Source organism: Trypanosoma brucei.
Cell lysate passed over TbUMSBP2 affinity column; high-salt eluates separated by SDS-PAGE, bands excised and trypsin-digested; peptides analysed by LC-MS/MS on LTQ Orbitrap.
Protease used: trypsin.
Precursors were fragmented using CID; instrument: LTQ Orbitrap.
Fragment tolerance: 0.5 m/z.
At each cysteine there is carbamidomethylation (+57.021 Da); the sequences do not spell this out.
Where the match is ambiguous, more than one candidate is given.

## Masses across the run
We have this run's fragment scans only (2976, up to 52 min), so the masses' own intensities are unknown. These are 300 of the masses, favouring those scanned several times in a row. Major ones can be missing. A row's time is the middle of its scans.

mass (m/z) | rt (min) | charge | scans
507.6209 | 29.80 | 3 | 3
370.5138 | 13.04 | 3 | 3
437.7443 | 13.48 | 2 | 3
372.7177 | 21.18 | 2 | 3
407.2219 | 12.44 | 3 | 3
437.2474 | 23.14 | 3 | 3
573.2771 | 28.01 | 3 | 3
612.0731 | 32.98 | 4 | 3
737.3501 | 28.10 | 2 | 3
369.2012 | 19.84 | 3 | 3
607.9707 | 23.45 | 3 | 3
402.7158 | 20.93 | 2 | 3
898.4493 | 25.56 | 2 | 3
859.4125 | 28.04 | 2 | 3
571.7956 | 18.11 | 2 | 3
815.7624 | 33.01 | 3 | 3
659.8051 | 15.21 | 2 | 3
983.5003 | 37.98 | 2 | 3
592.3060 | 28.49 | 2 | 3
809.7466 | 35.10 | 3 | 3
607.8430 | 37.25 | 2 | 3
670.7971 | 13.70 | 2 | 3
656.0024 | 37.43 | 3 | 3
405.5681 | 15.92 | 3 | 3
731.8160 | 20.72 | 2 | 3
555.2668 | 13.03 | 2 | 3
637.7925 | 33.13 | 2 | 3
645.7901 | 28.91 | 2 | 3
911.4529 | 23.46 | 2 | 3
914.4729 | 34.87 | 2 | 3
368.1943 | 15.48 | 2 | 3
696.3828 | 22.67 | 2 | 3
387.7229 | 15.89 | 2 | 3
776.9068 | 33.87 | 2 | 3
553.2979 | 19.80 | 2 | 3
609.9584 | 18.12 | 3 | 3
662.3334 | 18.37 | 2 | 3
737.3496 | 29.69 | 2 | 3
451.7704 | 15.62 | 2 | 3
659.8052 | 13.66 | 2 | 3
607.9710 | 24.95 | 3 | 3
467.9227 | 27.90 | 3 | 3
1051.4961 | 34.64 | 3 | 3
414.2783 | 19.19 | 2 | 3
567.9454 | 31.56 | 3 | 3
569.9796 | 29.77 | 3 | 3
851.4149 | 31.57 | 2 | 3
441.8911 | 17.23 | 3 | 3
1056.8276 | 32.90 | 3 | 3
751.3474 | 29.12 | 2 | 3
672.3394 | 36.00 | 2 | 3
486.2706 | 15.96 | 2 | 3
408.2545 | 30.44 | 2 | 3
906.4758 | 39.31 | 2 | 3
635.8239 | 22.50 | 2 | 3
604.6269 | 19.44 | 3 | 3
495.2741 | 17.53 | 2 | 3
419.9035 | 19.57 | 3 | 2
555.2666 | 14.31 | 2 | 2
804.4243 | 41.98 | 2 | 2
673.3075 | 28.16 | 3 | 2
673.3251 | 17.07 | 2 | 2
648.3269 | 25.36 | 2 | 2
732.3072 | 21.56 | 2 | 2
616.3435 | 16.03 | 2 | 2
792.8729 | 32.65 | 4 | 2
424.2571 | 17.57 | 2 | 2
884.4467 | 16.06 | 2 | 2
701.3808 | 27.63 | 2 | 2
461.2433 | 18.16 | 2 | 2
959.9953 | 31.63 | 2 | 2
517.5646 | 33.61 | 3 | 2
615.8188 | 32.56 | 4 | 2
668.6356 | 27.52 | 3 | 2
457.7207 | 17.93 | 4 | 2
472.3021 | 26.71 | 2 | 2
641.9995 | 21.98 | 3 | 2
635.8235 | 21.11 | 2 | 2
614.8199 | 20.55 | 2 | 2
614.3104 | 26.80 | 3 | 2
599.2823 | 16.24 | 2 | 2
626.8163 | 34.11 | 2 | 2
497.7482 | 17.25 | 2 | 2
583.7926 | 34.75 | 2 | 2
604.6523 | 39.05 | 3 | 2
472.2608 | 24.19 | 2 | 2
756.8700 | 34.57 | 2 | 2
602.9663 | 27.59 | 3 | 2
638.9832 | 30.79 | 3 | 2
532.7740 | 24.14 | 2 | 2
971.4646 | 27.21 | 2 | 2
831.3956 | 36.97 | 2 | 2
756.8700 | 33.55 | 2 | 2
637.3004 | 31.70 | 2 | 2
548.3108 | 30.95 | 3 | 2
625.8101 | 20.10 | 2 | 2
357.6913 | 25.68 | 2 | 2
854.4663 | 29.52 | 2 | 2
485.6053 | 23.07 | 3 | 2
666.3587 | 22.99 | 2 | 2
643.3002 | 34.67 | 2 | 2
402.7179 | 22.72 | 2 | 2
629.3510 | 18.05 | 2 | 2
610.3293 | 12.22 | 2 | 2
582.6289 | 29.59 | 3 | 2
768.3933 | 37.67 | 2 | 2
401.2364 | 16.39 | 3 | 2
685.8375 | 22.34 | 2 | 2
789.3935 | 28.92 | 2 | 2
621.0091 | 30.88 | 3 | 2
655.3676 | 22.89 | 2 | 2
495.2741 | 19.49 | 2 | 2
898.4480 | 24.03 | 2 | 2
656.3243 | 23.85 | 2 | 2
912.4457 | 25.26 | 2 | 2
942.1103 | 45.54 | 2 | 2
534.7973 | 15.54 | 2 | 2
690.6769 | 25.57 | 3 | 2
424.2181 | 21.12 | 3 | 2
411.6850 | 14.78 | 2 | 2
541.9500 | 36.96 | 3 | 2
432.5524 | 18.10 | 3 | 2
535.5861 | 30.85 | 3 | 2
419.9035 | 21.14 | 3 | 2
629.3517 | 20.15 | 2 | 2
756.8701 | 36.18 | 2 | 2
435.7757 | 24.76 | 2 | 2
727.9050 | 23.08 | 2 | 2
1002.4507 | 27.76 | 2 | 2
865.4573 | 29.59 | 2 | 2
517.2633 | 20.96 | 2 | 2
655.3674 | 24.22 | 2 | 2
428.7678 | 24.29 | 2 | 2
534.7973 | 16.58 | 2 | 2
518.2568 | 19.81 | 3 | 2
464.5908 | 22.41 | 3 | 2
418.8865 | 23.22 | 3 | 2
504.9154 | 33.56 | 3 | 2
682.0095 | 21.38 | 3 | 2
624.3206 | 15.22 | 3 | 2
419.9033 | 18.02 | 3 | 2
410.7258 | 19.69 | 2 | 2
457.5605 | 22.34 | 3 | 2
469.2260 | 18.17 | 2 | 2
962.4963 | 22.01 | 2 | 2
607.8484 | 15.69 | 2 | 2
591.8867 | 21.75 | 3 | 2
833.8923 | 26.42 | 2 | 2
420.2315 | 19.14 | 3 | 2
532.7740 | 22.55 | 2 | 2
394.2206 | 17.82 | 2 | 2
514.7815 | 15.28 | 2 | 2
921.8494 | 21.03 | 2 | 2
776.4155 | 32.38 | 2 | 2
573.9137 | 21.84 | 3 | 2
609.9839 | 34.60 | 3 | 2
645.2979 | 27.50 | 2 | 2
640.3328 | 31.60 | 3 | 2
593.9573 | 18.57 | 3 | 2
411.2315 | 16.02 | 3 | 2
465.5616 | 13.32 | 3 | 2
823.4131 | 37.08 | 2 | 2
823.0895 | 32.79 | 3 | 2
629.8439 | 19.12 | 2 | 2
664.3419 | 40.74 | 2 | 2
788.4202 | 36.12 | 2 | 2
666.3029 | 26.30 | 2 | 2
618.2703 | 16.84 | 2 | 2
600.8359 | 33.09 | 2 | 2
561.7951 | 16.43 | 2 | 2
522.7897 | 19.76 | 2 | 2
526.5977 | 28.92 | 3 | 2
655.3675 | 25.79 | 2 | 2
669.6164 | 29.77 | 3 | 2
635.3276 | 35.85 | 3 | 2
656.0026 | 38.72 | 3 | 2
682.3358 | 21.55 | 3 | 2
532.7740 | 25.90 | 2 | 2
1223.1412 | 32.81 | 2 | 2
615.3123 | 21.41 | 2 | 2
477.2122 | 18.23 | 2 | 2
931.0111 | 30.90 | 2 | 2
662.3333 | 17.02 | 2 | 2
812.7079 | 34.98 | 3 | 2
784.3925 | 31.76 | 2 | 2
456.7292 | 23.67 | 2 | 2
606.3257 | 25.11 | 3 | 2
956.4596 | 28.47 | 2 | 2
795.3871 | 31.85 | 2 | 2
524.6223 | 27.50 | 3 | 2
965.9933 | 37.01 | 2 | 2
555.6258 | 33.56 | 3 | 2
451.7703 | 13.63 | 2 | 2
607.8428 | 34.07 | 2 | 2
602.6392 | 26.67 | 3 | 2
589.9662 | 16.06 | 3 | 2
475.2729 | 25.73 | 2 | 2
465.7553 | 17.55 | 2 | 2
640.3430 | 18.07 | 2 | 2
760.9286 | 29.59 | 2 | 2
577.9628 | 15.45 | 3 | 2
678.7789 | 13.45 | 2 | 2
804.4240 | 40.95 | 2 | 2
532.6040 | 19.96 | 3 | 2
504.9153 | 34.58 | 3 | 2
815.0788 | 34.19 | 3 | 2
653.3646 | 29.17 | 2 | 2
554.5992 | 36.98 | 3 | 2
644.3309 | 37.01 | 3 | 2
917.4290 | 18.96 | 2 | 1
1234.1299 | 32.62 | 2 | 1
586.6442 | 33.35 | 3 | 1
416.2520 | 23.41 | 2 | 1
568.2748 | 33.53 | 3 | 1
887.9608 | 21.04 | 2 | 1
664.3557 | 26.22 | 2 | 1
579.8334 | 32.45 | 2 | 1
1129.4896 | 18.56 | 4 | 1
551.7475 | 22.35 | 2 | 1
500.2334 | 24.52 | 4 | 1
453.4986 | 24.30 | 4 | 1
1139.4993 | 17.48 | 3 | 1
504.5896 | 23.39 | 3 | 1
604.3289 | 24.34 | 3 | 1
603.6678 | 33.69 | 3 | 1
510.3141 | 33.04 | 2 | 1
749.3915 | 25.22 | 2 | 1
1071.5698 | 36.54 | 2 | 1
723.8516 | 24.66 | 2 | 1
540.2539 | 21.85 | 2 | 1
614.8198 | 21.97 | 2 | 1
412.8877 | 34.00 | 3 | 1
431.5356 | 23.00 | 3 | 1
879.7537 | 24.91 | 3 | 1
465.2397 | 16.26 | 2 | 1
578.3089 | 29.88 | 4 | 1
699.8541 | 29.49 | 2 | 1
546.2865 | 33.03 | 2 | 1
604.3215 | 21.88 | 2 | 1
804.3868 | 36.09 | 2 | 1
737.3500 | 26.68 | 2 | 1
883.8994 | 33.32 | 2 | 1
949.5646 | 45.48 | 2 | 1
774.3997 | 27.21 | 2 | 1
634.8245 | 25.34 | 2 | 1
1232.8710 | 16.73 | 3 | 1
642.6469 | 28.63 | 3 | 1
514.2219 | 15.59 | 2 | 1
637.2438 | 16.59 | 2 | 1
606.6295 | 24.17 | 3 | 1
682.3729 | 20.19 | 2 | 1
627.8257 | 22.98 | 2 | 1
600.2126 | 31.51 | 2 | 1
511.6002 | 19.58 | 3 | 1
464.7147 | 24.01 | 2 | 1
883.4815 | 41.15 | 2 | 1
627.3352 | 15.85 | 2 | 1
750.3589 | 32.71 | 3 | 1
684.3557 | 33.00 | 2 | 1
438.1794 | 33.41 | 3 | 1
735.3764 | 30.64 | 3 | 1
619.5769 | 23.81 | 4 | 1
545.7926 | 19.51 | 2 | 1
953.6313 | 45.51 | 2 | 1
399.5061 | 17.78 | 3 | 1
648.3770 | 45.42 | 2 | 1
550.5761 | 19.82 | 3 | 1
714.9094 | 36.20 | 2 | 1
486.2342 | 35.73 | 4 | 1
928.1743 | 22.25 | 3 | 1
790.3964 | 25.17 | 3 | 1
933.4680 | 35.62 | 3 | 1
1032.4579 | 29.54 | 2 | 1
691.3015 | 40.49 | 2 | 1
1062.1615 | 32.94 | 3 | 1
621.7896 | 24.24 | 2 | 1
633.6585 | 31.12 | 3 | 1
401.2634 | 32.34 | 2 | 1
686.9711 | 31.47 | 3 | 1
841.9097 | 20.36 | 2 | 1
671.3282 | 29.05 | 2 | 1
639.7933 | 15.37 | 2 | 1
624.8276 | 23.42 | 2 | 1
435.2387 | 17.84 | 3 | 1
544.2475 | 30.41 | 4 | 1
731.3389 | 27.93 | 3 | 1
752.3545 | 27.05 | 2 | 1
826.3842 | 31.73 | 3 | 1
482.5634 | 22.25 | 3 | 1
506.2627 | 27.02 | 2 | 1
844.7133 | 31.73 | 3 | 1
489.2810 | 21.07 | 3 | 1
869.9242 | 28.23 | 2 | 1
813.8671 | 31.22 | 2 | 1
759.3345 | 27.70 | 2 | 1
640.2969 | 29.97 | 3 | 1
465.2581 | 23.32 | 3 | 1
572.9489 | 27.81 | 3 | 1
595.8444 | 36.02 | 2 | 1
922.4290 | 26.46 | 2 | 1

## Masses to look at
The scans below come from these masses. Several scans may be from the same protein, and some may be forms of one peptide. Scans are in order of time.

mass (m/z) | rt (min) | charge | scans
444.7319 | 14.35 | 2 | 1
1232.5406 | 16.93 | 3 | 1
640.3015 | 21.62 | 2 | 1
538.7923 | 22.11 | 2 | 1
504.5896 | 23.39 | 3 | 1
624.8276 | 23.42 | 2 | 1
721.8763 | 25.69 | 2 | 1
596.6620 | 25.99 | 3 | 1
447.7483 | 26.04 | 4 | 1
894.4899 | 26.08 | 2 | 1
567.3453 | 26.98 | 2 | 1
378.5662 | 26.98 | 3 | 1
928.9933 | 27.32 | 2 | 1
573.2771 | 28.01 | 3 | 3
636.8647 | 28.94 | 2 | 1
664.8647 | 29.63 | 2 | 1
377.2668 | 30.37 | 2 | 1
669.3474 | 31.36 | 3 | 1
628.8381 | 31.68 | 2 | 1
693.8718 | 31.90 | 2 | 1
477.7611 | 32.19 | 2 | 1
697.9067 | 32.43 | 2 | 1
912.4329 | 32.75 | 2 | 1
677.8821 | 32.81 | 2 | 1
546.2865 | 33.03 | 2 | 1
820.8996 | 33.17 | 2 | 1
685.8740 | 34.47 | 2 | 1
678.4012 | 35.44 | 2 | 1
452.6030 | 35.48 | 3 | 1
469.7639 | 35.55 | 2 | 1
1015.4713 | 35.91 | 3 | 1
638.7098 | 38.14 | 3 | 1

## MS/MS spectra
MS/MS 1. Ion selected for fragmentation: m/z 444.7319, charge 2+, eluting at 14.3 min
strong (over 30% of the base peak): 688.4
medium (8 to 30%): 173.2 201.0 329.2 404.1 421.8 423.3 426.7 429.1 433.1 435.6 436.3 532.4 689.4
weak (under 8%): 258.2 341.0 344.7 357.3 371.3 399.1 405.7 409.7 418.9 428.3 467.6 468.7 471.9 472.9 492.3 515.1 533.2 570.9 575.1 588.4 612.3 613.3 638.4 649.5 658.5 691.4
First choice: TVGVQGDGR
Match probability: 95%
Protein: GMP synthase (glutamine-hydrolyzing) (Tb07.43M14.550, Q57V01)
What each peak is: y4 at 404.1 | y5 at 532.4 | y7 at 688.4 | y7 2+ at 344.7 | b2 at 201.0 | b3 at 258.2 | b4 at 357.3 | a2 at 173.2 | y3-H2O or a4 at 329.2 | parent-H2O 2+ at 435.6 | y5 iso1 at 533.2 | y7 iso1 at 689.4

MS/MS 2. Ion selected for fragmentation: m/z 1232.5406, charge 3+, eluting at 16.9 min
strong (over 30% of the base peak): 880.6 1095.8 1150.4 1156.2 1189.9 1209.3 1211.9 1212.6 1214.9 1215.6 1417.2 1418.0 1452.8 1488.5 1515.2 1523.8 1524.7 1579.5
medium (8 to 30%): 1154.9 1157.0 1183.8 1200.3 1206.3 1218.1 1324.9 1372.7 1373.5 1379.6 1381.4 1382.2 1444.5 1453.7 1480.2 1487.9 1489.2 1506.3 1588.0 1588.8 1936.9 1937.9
First choice: not identified

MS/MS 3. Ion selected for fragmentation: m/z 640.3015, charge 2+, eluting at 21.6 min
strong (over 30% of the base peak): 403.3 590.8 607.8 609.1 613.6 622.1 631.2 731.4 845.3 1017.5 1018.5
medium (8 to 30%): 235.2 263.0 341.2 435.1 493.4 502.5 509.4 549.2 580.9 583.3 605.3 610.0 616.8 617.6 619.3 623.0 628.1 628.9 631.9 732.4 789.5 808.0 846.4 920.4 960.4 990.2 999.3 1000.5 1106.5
First choice: VYGDGGGGDVIDR
Match probability: 99%
Protein: Choline/ethanolamine kinase, putative (Tb05.28F8.30, Q57W59)
What each peak is: y3 at 403.3 | y4 at 502.5 | y7 at 731.4 | y9 at 845.3 | y10 at 960.4 | y11 at 1017.5 | y11 2+ at 509.4 | y12 2+ at 590.8 | b2 at 263.0 | b4 at 435.1 | b6 at 549.2 | a2 at 235.2 | parent-H2O 2+ at 631.2 | y7 iso1 at 732.4 | y9 iso1 at 846.4 | y11 iso1 at 1018.5

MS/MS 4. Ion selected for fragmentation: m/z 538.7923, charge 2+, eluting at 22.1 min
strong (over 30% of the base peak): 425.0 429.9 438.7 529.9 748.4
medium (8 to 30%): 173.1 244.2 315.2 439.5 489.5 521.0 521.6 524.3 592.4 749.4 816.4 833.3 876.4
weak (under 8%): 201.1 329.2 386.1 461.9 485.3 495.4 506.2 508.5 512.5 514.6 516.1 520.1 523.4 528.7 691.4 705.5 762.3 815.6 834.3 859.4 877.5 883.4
First choice: SLQGVNYAPK
Match probability: 99%
Protein: Flagellar radial spoke protein-like, putative (Tb03.28C22.890, Q57WA5)
What each peak is: y2 at 244.2 | y3 at 315.2 | y5 at 592.4 | y6 at 691.4 | y7 at 748.4 | y8 at 876.4 | y8 2+ at 438.7 | y9 2+ at 495.4 | b2 at 201.1 | b3 at 329.2 | b4 at 386.1 | b5 at 485.3 | b7 at 762.3 | b8 at 833.3 | y8-NH3 at 859.4 | b8-NH3 at 816.4 | a2 at 173.1 | parent-H2O 2+ at 529.9 | y7 iso1 at 749.4 | b8 iso1 at 834.3 | y8 iso1 at 877.5

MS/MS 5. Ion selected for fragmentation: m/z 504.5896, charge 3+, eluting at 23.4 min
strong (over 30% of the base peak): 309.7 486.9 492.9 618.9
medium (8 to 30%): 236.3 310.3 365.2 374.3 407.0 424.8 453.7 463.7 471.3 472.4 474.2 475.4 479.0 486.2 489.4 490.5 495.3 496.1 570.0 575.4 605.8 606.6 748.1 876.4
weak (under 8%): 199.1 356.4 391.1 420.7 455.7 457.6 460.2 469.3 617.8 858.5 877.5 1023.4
First choice: QFSEATTEFPAKR
Match probability: 99%
Protein: GMP synthase (glutamine-hydrolyzing) (Tb07.43M14.550, Q57V01)
What each peak is: y4 at 471.3 | y4 2+ at 236.3 | y5 2+ at 309.7 | y7 2+ at 424.8 | y8 2+ at 475.4 | y10 2+ at 575.4 | y11 2+ at 618.9 | b10 2+ at 570.0 | y3-H2O at 356.4 | y6-H2O 2+ at 365.2 | b4-H2O at 474.2 | b8-H2O at 876.4 | b9-H2O at 1023.4 | y3 or y6 2+ at 374.3 | b8-H2O iso1 at 877.5

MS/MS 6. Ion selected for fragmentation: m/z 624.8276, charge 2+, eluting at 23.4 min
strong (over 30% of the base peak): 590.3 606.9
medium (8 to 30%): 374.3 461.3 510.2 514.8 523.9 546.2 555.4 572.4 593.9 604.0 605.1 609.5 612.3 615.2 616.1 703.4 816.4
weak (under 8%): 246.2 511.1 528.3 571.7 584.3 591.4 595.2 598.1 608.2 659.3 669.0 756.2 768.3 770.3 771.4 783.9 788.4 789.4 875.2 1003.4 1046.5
First choice: TTTELLESQAR
Match probability: 99%
Protein: Uncharacterized protein (Tb05.6E7.590, Q57U93)
What each peak is: y2 at 246.2 | y3 at 374.3 | y4 at 461.3 | y5 at 590.3 | y6 at 703.4 | y7 at 816.4 | y9 2+ at 523.9 | b5 at 546.2 | b6 at 659.3 | b7 at 788.4 | b9 at 1003.4 | y5-H2O at 572.4 | y9-H2O 2+ at 514.8 | b5-H2O at 528.3 | b7-H2O at 770.3 | y5 iso1 at 591.4

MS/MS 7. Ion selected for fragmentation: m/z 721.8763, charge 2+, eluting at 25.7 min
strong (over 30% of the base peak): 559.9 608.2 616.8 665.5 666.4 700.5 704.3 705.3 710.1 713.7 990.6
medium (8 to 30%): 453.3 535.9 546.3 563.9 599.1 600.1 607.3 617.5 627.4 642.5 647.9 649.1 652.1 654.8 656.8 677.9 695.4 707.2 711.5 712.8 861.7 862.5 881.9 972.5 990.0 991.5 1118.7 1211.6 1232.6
First choice: LPNKEEWNSLGR
Match probability: 99%
Protein: GMP synthase (glutamine-hydrolyzing) (Tb07.43M14.550, Q57V01)
What each peak is: y5 at 546.3 | y7 at 861.7 | y8 at 990.6 | y9 at 1118.7 | y9 2+ at 559.9 | y10 at 1232.6 | y10 2+ at 616.8 | y11 2+ at 665.5 | b4 at 453.3 | b6 at 711.5 | b10 at 1211.6 | y8-H2O at 972.5 | parent-H2O 2+ at 712.8 | y8 iso1 at 991.5

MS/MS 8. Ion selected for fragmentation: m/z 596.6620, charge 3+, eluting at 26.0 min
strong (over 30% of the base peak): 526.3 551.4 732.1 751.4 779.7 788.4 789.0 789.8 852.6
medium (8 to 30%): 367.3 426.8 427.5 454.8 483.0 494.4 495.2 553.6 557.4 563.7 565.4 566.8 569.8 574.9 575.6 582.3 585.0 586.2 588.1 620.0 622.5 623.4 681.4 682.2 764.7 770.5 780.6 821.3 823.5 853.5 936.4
First choice: VLLTHGDSITEAGPHLK
Match probability: 99%
Protein: GMP synthase (glutamine-hydrolyzing) (Tb07.43M14.550, Q57V01)
What each peak is: y4 at 494.4 | y5 at 551.4 | y6 at 622.5 | y7 at 751.4 | y8 at 852.6 | y8 2+ at 426.8 | y13 2+ at 681.4 | y14 2+ at 732.1 | y15 2+ at 788.4 | y15 3+ at 526.3 | b8 at 823.5 | b11-H2O 2+ at 574.9 | y8 iso1 at 853.5

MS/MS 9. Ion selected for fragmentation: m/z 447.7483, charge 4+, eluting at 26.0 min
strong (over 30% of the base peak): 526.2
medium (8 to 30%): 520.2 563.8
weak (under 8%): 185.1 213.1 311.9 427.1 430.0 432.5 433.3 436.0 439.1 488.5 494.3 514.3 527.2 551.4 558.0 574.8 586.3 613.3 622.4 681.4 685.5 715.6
The same neutral mass as scan 8, at another charge and at about the same time. Recurring here: that scan's y5, y13 2+ and y15 3+.
First choice: VLLTHGDSITEAGPHLK
Match probability: 99%
Protein: GMP synthase (glutamine-hydrolyzing) (Tb07.43M14.550, Q57V01)
What each peak is: y5 at 551.4 | y13 2+ at 681.4 | y14 3+ at 488.5 | y15 3+ at 526.2 | y16 3+ at 563.8 | b2 at 213.1 | y15-H2O 3+ at 520.2

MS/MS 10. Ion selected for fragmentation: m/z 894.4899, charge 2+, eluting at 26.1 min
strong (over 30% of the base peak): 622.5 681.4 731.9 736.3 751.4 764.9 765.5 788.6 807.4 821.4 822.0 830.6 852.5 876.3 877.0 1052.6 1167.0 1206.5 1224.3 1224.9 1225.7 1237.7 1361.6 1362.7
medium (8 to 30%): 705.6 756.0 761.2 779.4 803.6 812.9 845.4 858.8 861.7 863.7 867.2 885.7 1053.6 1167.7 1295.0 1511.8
Same neutral mass as scan 8, at another charge and at about the same time. Recurring here: scan 8's y6, y7, y8, y13 2+, y14 2+ and y15 2+.
First choice: VLLTHGDSITEAGPHLK
Match probability: 99%
Protein: GMP synthase (glutamine-hydrolyzing) (Tb07.43M14.550, Q57V01)
What each peak is: y6 at 622.5 | y7 at 751.4 | y8 at 852.5 | y10 at 1052.6 | y11 at 1167.7 | y12 at 1224.9 | y13 at 1361.6 | y13 2+ at 681.4 | y14 2+ at 731.9 | y15 2+ at 788.6 | y16 2+ at 845.4 | b7 at 736.3 | b12 at 1237.7 | parent-H2O 2+ at 885.7 | y10 iso1 at 1053.6 | y12 iso1 at 1225.7 | y13 iso1 at 1362.7

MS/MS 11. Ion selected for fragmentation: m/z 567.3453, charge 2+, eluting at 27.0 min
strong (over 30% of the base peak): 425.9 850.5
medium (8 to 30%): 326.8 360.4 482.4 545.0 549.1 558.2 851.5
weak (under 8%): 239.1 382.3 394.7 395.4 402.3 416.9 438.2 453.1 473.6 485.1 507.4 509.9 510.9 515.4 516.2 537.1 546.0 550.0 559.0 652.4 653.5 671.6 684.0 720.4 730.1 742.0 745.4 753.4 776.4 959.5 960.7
First choice: LGIPTHLVQR
Match probability: 99%
Protein: GMP synthase (glutamine-hydrolyzing) (Tb07.43M14.550, Q57V01)
What each peak is: y3 at 402.3 | y4 at 515.4 | y5 at 652.4 | y5 2+ at 326.8 | y6 at 753.4 | y7 at 850.5 | y7 2+ at 425.9 | y9 2+ at 510.9 | b9 at 959.5 | y8 2+ or b5 at 482.4 | parent-H2O 2+ at 558.2 | y4 iso1 at 516.2 | y5 iso1 at 653.5 | y7 iso1 at 851.5

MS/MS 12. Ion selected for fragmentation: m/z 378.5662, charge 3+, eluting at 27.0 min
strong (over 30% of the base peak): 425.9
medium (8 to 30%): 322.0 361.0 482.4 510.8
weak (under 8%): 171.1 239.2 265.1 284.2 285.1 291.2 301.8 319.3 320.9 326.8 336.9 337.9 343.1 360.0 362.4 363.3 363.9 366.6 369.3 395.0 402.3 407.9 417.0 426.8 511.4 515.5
The same neutral mass as scan 11, in a different charge state and at about the same time. Shared peaks include scan 11's y5 2+, y7 2+ and y9 2+.
First choice: LGIPTHLVQR
Match probability: 99%
Protein: GMP synthase (glutamine-hydrolyzing) (Tb07.43M14.550, Q57V01)
What each peak is: y5 2+ at 326.8 | y7 2+ at 425.9 | y8 3+ at 322.0 | y9 2+ at 510.8 | b3 at 284.2 | b4-H2O at 363.3 | y8 2+ or b5 at 482.4

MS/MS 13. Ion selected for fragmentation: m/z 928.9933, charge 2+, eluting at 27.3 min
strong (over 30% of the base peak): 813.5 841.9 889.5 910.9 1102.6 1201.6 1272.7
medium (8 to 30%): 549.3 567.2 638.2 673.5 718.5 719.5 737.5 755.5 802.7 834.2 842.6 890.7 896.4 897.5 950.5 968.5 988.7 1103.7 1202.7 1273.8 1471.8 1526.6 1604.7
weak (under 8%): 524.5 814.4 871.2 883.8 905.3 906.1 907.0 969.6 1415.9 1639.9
First choice: unassigned

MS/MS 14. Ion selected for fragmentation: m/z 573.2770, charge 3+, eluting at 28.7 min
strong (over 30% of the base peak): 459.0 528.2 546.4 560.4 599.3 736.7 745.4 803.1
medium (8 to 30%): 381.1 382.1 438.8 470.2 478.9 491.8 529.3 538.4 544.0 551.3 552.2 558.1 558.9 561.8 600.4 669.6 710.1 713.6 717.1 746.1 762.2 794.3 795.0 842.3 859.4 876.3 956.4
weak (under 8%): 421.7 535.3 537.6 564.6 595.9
First choice: AENEELRNTDGDKAR
Match probability: 90%
Protein: Flagellar attachment zone protein 1 conserved domain-containing protein (Tb07.28B13.760, Q57WE8)
What each peak is: y5 at 546.4 | y7 at 762.2 | y8 at 876.3 | y8 2+ at 438.8 | b7 at 842.3 | b7 2+ at 421.7 | b8 at 956.4 | b8 2+ at 478.9 | b13 2+ at 736.7 | y5-H2O at 528.2

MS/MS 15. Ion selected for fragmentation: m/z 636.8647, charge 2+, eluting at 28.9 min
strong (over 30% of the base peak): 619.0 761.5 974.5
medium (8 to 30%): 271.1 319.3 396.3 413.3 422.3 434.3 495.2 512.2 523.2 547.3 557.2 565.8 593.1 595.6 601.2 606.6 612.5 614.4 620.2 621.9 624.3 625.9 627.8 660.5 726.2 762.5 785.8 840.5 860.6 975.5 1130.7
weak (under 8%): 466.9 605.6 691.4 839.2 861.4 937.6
First choice: AAGVNVTLIDATK
Match probability: 99%
Protein: GMP synthase (glutamine-hydrolyzing) (Tb07.43M14.550, Q57V01)
What each peak is: y3 at 319.3 | y4 at 434.3 | y5 at 547.3 | y6 at 660.5 | y7 at 761.5 | y8 at 860.6 | y9 at 974.5 | y11 at 1130.7 | y11 2+ at 565.8 | b5 at 413.3 | b5-NH3 at 396.3 | b6-NH3 at 495.2 | b10-NH3 at 937.6 | parent-H2O 2+ at 627.8 | y7 iso1 at 762.5 | y8 iso1 at 861.4 | y9 iso1 at 975.5

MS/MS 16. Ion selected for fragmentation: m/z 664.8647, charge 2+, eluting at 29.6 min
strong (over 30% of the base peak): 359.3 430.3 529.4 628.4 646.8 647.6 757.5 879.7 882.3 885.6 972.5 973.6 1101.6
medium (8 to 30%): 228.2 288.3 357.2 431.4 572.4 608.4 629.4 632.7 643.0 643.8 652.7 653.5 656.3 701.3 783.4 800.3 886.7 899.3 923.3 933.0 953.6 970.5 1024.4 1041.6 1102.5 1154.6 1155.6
First choice: LNESQEVVAALR
Match probability: 99%
Protein: GMP synthase (glutamine-hydrolyzing) (Tb07.43M14.550, Q57V01)
What each peak is: y2 at 288.3 | y3 at 359.3 | y4 at 430.3 | y5 at 529.4 | y6 at 628.4 | y7 at 757.5 | y8 at 885.6 | y9 at 972.5 | y10 at 1101.6 | y11 2+ at 608.4 | b2 at 228.2 | b3 at 357.2 | b5 at 572.4 | b6 at 701.3 | b7 at 800.3 | b8 at 899.3 | b9 at 970.5 | b10 at 1041.6 | b11 at 1154.6 | b7-NH3 at 783.4 | b9-NH3 at 953.6 | b10-NH3 at 1024.4 | y4 iso1 at 431.4 | y6 iso1 at 629.4 | y8 iso1 at 886.7 | y9 iso1 at 973.6 | y10 iso1 at 1102.5

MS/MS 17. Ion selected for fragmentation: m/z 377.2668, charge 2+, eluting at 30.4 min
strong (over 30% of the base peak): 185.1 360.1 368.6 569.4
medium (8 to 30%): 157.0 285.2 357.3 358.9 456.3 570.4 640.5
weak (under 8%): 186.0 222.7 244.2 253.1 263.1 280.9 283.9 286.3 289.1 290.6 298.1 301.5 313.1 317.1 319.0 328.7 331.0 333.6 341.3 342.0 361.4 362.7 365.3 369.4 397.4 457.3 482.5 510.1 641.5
First choice: LALVIPK
Match probability: 75%
Close rivals: none of these - 25%
Protein: GMP synthase (glutamine-hydrolyzing) (Tb07.43M14.550, Q57V01), if the peptide is right
What each peak is: y2 at 244.2 | y3 at 357.3 | y4 at 456.3 | y5 at 569.4 | y5 2+ at 285.2 | y6 at 640.5 | b2 at 185.1 | b3 at 298.1 | b4 at 397.4 | a2 at 157.0 | parent-H2O 2+ at 368.6 | y4 iso1 at 457.3 | y5 iso1 at 570.4 | y6 iso1 at 641.5

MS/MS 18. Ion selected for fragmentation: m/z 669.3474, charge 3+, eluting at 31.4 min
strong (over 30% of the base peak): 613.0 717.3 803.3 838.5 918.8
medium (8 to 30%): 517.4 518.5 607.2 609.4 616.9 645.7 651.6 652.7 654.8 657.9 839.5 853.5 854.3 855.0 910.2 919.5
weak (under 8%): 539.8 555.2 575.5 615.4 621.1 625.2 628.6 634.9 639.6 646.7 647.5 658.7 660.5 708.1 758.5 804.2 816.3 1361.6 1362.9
First choice: AVCAGDERFELLKPLCK
Match probability: 99%
Protein: GMP synthase (glutamine-hydrolyzing) (Tb07.43M14.550, Q57V01)
What each peak is: y4 at 517.4 | y6 at 758.5 | y11 2+ at 717.3 | y13 2+ at 803.3 | y14 2+ at 838.5 | y15 2+ at 918.8 | y15 3+ at 613.0 | b11 2+ at 625.2 | b12 at 1361.6 | y7-H2O at 853.5 | y16 3+ or y5 at 645.7 | y7-H2O iso1 at 854.3

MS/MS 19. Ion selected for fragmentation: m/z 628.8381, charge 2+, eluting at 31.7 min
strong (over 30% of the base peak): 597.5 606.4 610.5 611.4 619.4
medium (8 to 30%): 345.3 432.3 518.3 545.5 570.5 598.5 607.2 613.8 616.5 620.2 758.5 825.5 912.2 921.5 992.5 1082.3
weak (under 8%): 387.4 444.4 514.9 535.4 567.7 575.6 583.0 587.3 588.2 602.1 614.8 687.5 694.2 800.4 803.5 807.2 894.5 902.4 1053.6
First choice: TYAYAAALSIGR
Match probability: 99%
Protein: GMP synthase (glutamine-hydrolyzing) (Tb07.43M14.550, Q57V01)
What each peak is: y3 at 345.3 | y4 at 432.3 | y5 at 545.5 | y6 at 616.5 | y7 at 687.5 | y8 at 758.5 | y9 at 921.5 | y10 at 992.5 | b5 at 570.5 | b8 at 825.5 | b7-H2O at 694.2 | b9-H2O at 894.5 | parent-H2O 2+ at 619.4

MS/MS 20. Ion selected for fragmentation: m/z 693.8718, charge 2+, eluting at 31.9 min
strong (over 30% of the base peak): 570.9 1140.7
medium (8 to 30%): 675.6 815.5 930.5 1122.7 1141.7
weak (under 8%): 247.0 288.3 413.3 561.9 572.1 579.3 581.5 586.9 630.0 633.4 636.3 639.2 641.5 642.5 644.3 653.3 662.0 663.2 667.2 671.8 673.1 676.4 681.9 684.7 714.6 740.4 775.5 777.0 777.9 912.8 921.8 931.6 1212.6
First choice: VM[Oxidation]PLDTPTDILR
Match probability: 99%
Protein: GMP synthase (glutamine-hydrolyzing) (Tb07.43M14.550, Q57V01)
What each peak is: y2 at 288.3 | y7 at 815.5 | y8 at 930.5 | y10 at 1140.7 | y10 2+ at 570.9 | y11 2+ at 644.3 | b2 at 247.0 | b6 at 673.1 | b11 at 1212.6 | y10-H2O at 1122.7 | y8 iso1 at 931.6 | y10 iso1 at 1141.7

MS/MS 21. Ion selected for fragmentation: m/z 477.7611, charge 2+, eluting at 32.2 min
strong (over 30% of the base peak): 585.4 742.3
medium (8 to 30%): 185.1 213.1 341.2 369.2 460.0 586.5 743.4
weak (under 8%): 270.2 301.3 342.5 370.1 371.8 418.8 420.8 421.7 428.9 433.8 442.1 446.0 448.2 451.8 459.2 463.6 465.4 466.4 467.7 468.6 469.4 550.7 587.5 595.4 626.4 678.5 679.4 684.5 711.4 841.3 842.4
First choice: IVFM[Oxidation]FGPK
Match probability: 99%
Protein: GMP synthase (glutamine-hydrolyzing) (Tb07.43M14.550, Q57V01)
What each peak is: y4 at 448.2 | y5 at 595.4 | y6 at 742.3 | y6 2+ at 371.8 | b2 at 213.1 | a2 at 185.1 | parent-H2O 2+ at 468.6 | y6 iso1 at 743.4

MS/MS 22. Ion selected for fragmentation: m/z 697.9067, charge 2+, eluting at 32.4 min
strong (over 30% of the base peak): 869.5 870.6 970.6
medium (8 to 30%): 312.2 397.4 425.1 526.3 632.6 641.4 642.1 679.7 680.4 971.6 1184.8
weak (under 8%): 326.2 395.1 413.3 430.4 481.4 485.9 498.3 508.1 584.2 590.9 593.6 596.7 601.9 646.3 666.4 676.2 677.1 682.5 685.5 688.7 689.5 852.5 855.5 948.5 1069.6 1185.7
First choice: LPDVTPTQIIAAR
Match probability: 99%
Protein: Flagellar radial spoke protein-like, putative (Tb03.28C22.890, Q57WA5)
What each peak is: y4 at 430.4 | y8 at 869.5 | y9 at 970.6 | y9 2+ at 485.9 | y10 at 1069.6 | y11 at 1184.8 | y12 2+ at 641.4 | b3 at 326.2 | b4 at 425.1 | b5 at 526.3 | y4-NH3 at 413.3 | y12-H2O 2+ at 632.6 | b9-NH3 at 948.5 | a4 at 397.4 | a5 at 498.3 | y8 iso1 at 870.6 | y9 iso1 at 971.6 | y11 iso1 at 1185.7

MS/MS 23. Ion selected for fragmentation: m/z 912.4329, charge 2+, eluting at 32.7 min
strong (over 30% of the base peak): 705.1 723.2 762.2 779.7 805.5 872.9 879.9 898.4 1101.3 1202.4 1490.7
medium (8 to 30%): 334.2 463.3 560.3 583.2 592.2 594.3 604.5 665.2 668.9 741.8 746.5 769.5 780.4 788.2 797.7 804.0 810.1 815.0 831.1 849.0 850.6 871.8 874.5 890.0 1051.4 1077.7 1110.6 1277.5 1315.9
First choice: VMYDLTGKPPGTTEWE
Match probability: 99%
Protein: GMP synthase (glutamine-hydrolyzing) (Tb07.43M14.550, Q57V01)
What each peak is: y2 at 334.2 | y3 at 463.3 | y5 at 665.2 | y10 at 1101.3 | y11 at 1202.4 | y14 2+ at 797.7 | b6 at 723.2 | b7 at 780.4 | b14 at 1490.7 | y14-H2O 2+ at 788.2 | b7-H2O at 762.2 | a5 at 594.3

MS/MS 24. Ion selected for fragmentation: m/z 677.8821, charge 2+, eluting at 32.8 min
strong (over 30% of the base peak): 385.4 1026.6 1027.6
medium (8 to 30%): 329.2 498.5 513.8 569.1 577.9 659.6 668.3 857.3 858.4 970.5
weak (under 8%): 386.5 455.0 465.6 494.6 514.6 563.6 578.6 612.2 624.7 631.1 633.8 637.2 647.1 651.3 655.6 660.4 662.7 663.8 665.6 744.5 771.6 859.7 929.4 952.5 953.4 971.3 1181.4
First choice: SLQPASCILPIR
Match probability: 99%
Protein: GMP synthase (glutamine-hydrolyzing) (Tb07.43M14.550, Q57V01)
What each peak is: y3 at 385.4 | y4 at 498.5 | y6 at 771.6 | y7 at 858.4 | y8 at 929.4 | y8 2+ at 465.6 | y9 at 1026.6 | y9 2+ at 513.8 | y10 2+ at 577.9 | b3 at 329.2 | b7 at 744.5 | b8 at 857.3 | b9 at 970.5 | y10-H2O 2+ at 569.1 | b9-H2O at 952.5 | y3 iso1 at 386.5 | b9 iso1 at 971.3 | y9 iso1 at 1027.6

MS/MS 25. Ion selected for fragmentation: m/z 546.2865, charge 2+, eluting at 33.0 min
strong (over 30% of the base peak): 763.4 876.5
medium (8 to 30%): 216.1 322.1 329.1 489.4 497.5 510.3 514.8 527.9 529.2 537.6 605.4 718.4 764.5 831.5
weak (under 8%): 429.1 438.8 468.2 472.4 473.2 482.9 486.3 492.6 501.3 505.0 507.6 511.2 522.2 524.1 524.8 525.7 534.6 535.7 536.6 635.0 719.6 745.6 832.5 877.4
First choice: SQLPAWSFR
Match probability: 90%
Protein: Flagellar radial spoke protein-like, putative (Tb03.28C22.890, Q57WA5)
What each peak is: y2 at 322.1 | y6 at 763.4 | y7 at 876.5 | y7 2+ at 438.8 | b2 at 216.1 | b3 at 329.1 | b5 at 497.5 | parent-H2O 2+ at 537.6 | y6 iso1 at 764.5 | y7 iso1 at 877.4

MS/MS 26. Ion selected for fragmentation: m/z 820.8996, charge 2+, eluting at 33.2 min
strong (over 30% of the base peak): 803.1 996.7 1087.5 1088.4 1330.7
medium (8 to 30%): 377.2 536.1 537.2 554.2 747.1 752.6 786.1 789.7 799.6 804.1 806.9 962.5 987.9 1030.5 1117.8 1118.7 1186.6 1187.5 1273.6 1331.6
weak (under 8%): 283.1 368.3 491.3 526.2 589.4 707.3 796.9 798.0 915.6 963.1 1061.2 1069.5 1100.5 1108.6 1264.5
First choice: FYGSVGDYYIVETK
Match probability: 99%
Protein: Flagellar radial spoke protein-like, putative (Tb03.28C22.890, Q57WA5)
What each peak is: y3 at 377.2 | y5 at 589.4 | y6 at 752.6 | y7 at 915.6 | y8 at 1030.5 | y9 at 1087.5 | y10 at 1186.6 | y11 at 1273.6 | y12 at 1330.7 | b3 at 368.3 | b5 at 554.2 | b11 at 1264.5 | y9-H2O at 1069.5 | b5-H2O at 536.1 | a2 at 283.1 | a5 at 526.2 | y9 iso1 at 1088.4 | y10 iso1 at 1187.5 | y12 iso1 at 1331.6

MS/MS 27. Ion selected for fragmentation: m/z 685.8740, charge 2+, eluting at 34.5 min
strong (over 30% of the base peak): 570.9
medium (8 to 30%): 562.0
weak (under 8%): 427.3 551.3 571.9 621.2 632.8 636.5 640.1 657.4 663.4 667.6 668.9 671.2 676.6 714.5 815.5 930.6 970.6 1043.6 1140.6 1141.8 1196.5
Compared with scan 20, this peptide measures about 16.00 Da lighter. The peaks in common include that scan's y7, y8, y10 and y10 2+. Moved by the same mass: that scan's b6 to 657.4.
First choice: VMPLDTPTDILR
Match probability: 99%
Protein: GMP synthase (glutamine-hydrolyzing) (Tb07.43M14.550, Q57V01)
What each peak is: y6 at 714.5 | y7 at 815.5 | y8 at 930.6 | y10 at 1140.6 | y10 2+ at 570.9 | b6 at 657.4 | y10-H2O 2+ at 562.0

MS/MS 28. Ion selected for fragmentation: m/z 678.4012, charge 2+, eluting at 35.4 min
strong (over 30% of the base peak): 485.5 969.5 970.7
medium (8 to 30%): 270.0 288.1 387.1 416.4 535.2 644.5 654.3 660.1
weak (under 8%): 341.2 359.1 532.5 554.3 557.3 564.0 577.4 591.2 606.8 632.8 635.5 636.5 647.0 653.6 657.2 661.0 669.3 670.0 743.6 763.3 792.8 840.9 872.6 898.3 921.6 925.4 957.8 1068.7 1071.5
First choice: SSLVPEVLDKLR
Match probability: 98%
Protein: GMP synthase (glutamine-hydrolyzing) (Tb07.43M14.550, Q57V01)
What each peak is: y3 at 416.4 | y5 at 644.5 | y6 at 743.6 | y7 at 872.6 | y8 at 969.5 | y8 2+ at 485.5 | b4 at 387.1 | b3-H2O or y2-H2O at 270.0 | b3 or y2 at 288.1 | y9 2+ or b10 2+ at 535.2 | y8 iso1 at 970.7

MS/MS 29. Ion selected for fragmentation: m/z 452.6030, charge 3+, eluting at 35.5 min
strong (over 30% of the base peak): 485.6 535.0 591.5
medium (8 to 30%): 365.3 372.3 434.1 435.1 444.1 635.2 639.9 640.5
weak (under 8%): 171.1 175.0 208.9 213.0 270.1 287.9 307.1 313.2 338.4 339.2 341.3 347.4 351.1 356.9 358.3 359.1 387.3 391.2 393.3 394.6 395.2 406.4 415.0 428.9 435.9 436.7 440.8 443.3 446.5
First choice: SSLVPEVLDKLR
Match probability: 99%
Protein: GMP synthase (glutamine-hydrolyzing) (Tb07.43M14.550, Q57V01)
What each peak is: y6 2+ at 372.3 | y7 2+ at 436.7 | y8 2+ at 485.6 | y11 2+ at 635.2 | y9 2+ or b10 2+ at 535.0 | y10 2+ or b11 2+ at 591.5

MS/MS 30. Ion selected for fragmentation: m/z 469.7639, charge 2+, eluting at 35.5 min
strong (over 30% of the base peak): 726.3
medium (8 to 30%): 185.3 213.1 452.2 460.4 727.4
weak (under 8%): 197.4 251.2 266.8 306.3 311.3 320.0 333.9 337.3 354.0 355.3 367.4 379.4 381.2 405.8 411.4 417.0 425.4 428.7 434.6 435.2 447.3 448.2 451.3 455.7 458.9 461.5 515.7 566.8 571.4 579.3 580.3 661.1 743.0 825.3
Relative to scan 21, the neutral mass is about 15.99 Da lighter. Shared peaks include scan 21's b2 and y4. Moved by the same mass: scan 21's y5 to 579.3, y6 to 726.3.
First choice: IVFMFGPK
Match probability: 95%
Protein: GMP synthase (glutamine-hydrolyzing) (Tb07.43M14.550, Q57V01)
What each peak is: y4 at 448.2 | y5 at 579.3 | y6 at 726.3 | y7 at 825.3 | b2 at 213.1 | a2 at 185.3 | parent-H2O 2+ at 460.4 | y5 iso1 at 580.3 | y6 iso1 at 727.4

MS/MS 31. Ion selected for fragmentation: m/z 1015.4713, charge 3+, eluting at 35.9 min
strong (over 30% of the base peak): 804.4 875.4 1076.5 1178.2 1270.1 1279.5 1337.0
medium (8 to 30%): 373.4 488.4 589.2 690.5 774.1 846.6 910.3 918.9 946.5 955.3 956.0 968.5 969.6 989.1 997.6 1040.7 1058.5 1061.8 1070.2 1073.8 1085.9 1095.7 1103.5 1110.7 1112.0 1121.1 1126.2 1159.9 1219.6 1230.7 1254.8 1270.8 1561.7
First choice: AHADTGVESSGTGLNEFVYYAANTTDPTR
Match probability: 90%
Protein: Flagellar radial spoke protein-like, putative (Tb03.28C22.890, Q57WA5)
What each peak is: y3 at 373.4 | y4 at 488.4 | y6 at 690.5 | y7 at 804.4 | y8 at 875.4 | y9 at 946.5 | b19 2+ at 968.5 | b21 2+ at 1085.9 | b22 2+ at 1121.1 | b23 2+ at 1178.2 | b25 2+ at 1279.5 | b26 2+ at 1337.0 | y11-H2O at 1254.8 | b21-H2O 2+ at 1076.5 | b25-H2O 2+ at 1270.1

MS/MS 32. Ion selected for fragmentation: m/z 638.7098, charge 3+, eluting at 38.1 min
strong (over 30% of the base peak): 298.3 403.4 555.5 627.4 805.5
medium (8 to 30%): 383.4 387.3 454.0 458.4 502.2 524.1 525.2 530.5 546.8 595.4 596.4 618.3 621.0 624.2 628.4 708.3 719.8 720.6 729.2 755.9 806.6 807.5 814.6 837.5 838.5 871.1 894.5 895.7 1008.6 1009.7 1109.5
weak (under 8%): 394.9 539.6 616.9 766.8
First choice: [Acetyl]-ALRPFPLGNTPLHAVIR
Match probability: 99%
Protein: Choline/ethanolamine kinase, putative (Tb05.28F8.30, Q57W59)
What each peak is: y3 at 387.3 | y4 at 458.4 | y5 at 595.4 | y5 2+ at 298.3 | y6 at 708.3 | y7 at 805.5 | y7 2+ at 403.4 | y8 2+ at 454.0 | y10 2+ at 539.6 | y14 2+ at 766.8 | b3 at 383.4 | b5 at 627.4 | b7 at 837.5 | b8 at 894.5 | b9 at 1008.6 | b10 at 1109.5 | b10 2+ at 555.5 | b13 2+ at 729.2 | y10-H2O 2+ at 530.5 | y5 iso1 at 596.4 | b5 iso1 at 628.4 | y7 iso1 at 806.6 | b7 iso1 at 838.5 | b8 iso1 at 895.7 | b9 iso1 at 1009.7

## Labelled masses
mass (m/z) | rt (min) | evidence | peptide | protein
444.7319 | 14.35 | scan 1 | TVGVQGDGR | Tb07.43M14.550
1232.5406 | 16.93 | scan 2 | unknown | -
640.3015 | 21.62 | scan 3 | VYGDGGGGDVIDR | Tb05.28F8.30
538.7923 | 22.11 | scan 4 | SLQGVNYAPK | Tb03.28C22.890
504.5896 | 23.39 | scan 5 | QFSEATTEFPAKR | Tb07.43M14.550
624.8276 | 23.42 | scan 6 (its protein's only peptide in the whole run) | TTTELLESQAR | Tb05.6E7.590 (rests on one peptide)
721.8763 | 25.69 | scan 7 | LPNKEEWNSLGR | Tb07.43M14.550
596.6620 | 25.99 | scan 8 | VLLTHGDSITEAGPHLK | Tb07.43M14.550
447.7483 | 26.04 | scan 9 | VLLTHGDSITEAGPHLK | Tb07.43M14.550
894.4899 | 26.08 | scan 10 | VLLTHGDSITEAGPHLK | Tb07.43M14.550
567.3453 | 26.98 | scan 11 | LGIPTHLVQR | Tb07.43M14.550
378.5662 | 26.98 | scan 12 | LGIPTHLVQR | Tb07.43M14.550
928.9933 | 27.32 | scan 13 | unknown | -
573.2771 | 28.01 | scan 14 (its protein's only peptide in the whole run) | AENEELRNTDGDKAR | Tb07.28B13.760 (rests on one peptide)
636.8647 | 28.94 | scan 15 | AAGVNVTLIDATK | Tb07.43M14.550
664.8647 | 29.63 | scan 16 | LNESQEVVAALR | Tb07.43M14.550
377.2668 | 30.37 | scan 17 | LALVIPK (uncertain) | Tb07.43M14.550, if the peptide is right
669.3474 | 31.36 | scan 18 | AVCAGDERFELLKPLCK | Tb07.43M14.550
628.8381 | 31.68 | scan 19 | TYAYAAALSIGR | Tb07.43M14.550
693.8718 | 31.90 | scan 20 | VM[Oxidation]PLDTPTDILR | Tb07.43M14.550
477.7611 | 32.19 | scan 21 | IVFM[Oxidation]FGPK | Tb07.43M14.550
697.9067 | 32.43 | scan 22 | LPDVTPTQIIAAR | Tb03.28C22.890
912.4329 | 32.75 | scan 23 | VMYDLTGKPPGTTEWE | Tb07.43M14.550
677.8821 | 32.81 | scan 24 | SLQPASCILPIR | Tb07.43M14.550
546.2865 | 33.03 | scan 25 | SQLPAWSFR | Tb03.28C22.890
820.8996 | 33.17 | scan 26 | FYGSVGDYYIVETK | Tb03.28C22.890
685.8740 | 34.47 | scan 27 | VMPLDTPTDILR | Tb07.43M14.550
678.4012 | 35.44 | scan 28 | SSLVPEVLDKLR | Tb07.43M14.550
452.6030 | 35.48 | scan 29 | SSLVPEVLDKLR | Tb07.43M14.550
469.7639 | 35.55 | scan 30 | IVFMFGPK | Tb07.43M14.550
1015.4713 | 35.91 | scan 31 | AHADTGVESSGTGLNEFVYYAANTTDPTR | Tb03.28C22.890
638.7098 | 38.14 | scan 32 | [Acetyl]-ALRPFPLGNTPLHAVIR | Tb05.28F8.30

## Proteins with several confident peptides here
- Scans 1, 5, 7, 8, 9, 10, 11, 12, 15, 16, 18, 19, 20, 21, 23, 24, 27, 28, 29 and 30: 14 peptides of GMP synthase (glutamine-hydrolyzing) (Tb07.43M14.550, Q57V01). These scans cover residues 38-49, 134-150, 263-300, 409-418, 452-468, 472-516, 531-538, 549-560 and 643-658 of its 658 residues. Scan 17 may belong here too.
- Scans 3 and 32: 2 peptides of Choline/ethanolamine kinase, putative (Tb05.28F8.30, Q57W59). These scans cover residues 2-18 and 206-218 of its 628 residues.
- Scans 4, 22, 25, 26 and 31: 5 peptides of Flagellar radial spoke protein-like, putative (Tb03.28C22.890, Q57WA5). These scans cover residues 166-179, 220-248, 252-264, 436-444 and 493-502 of its 548 residues.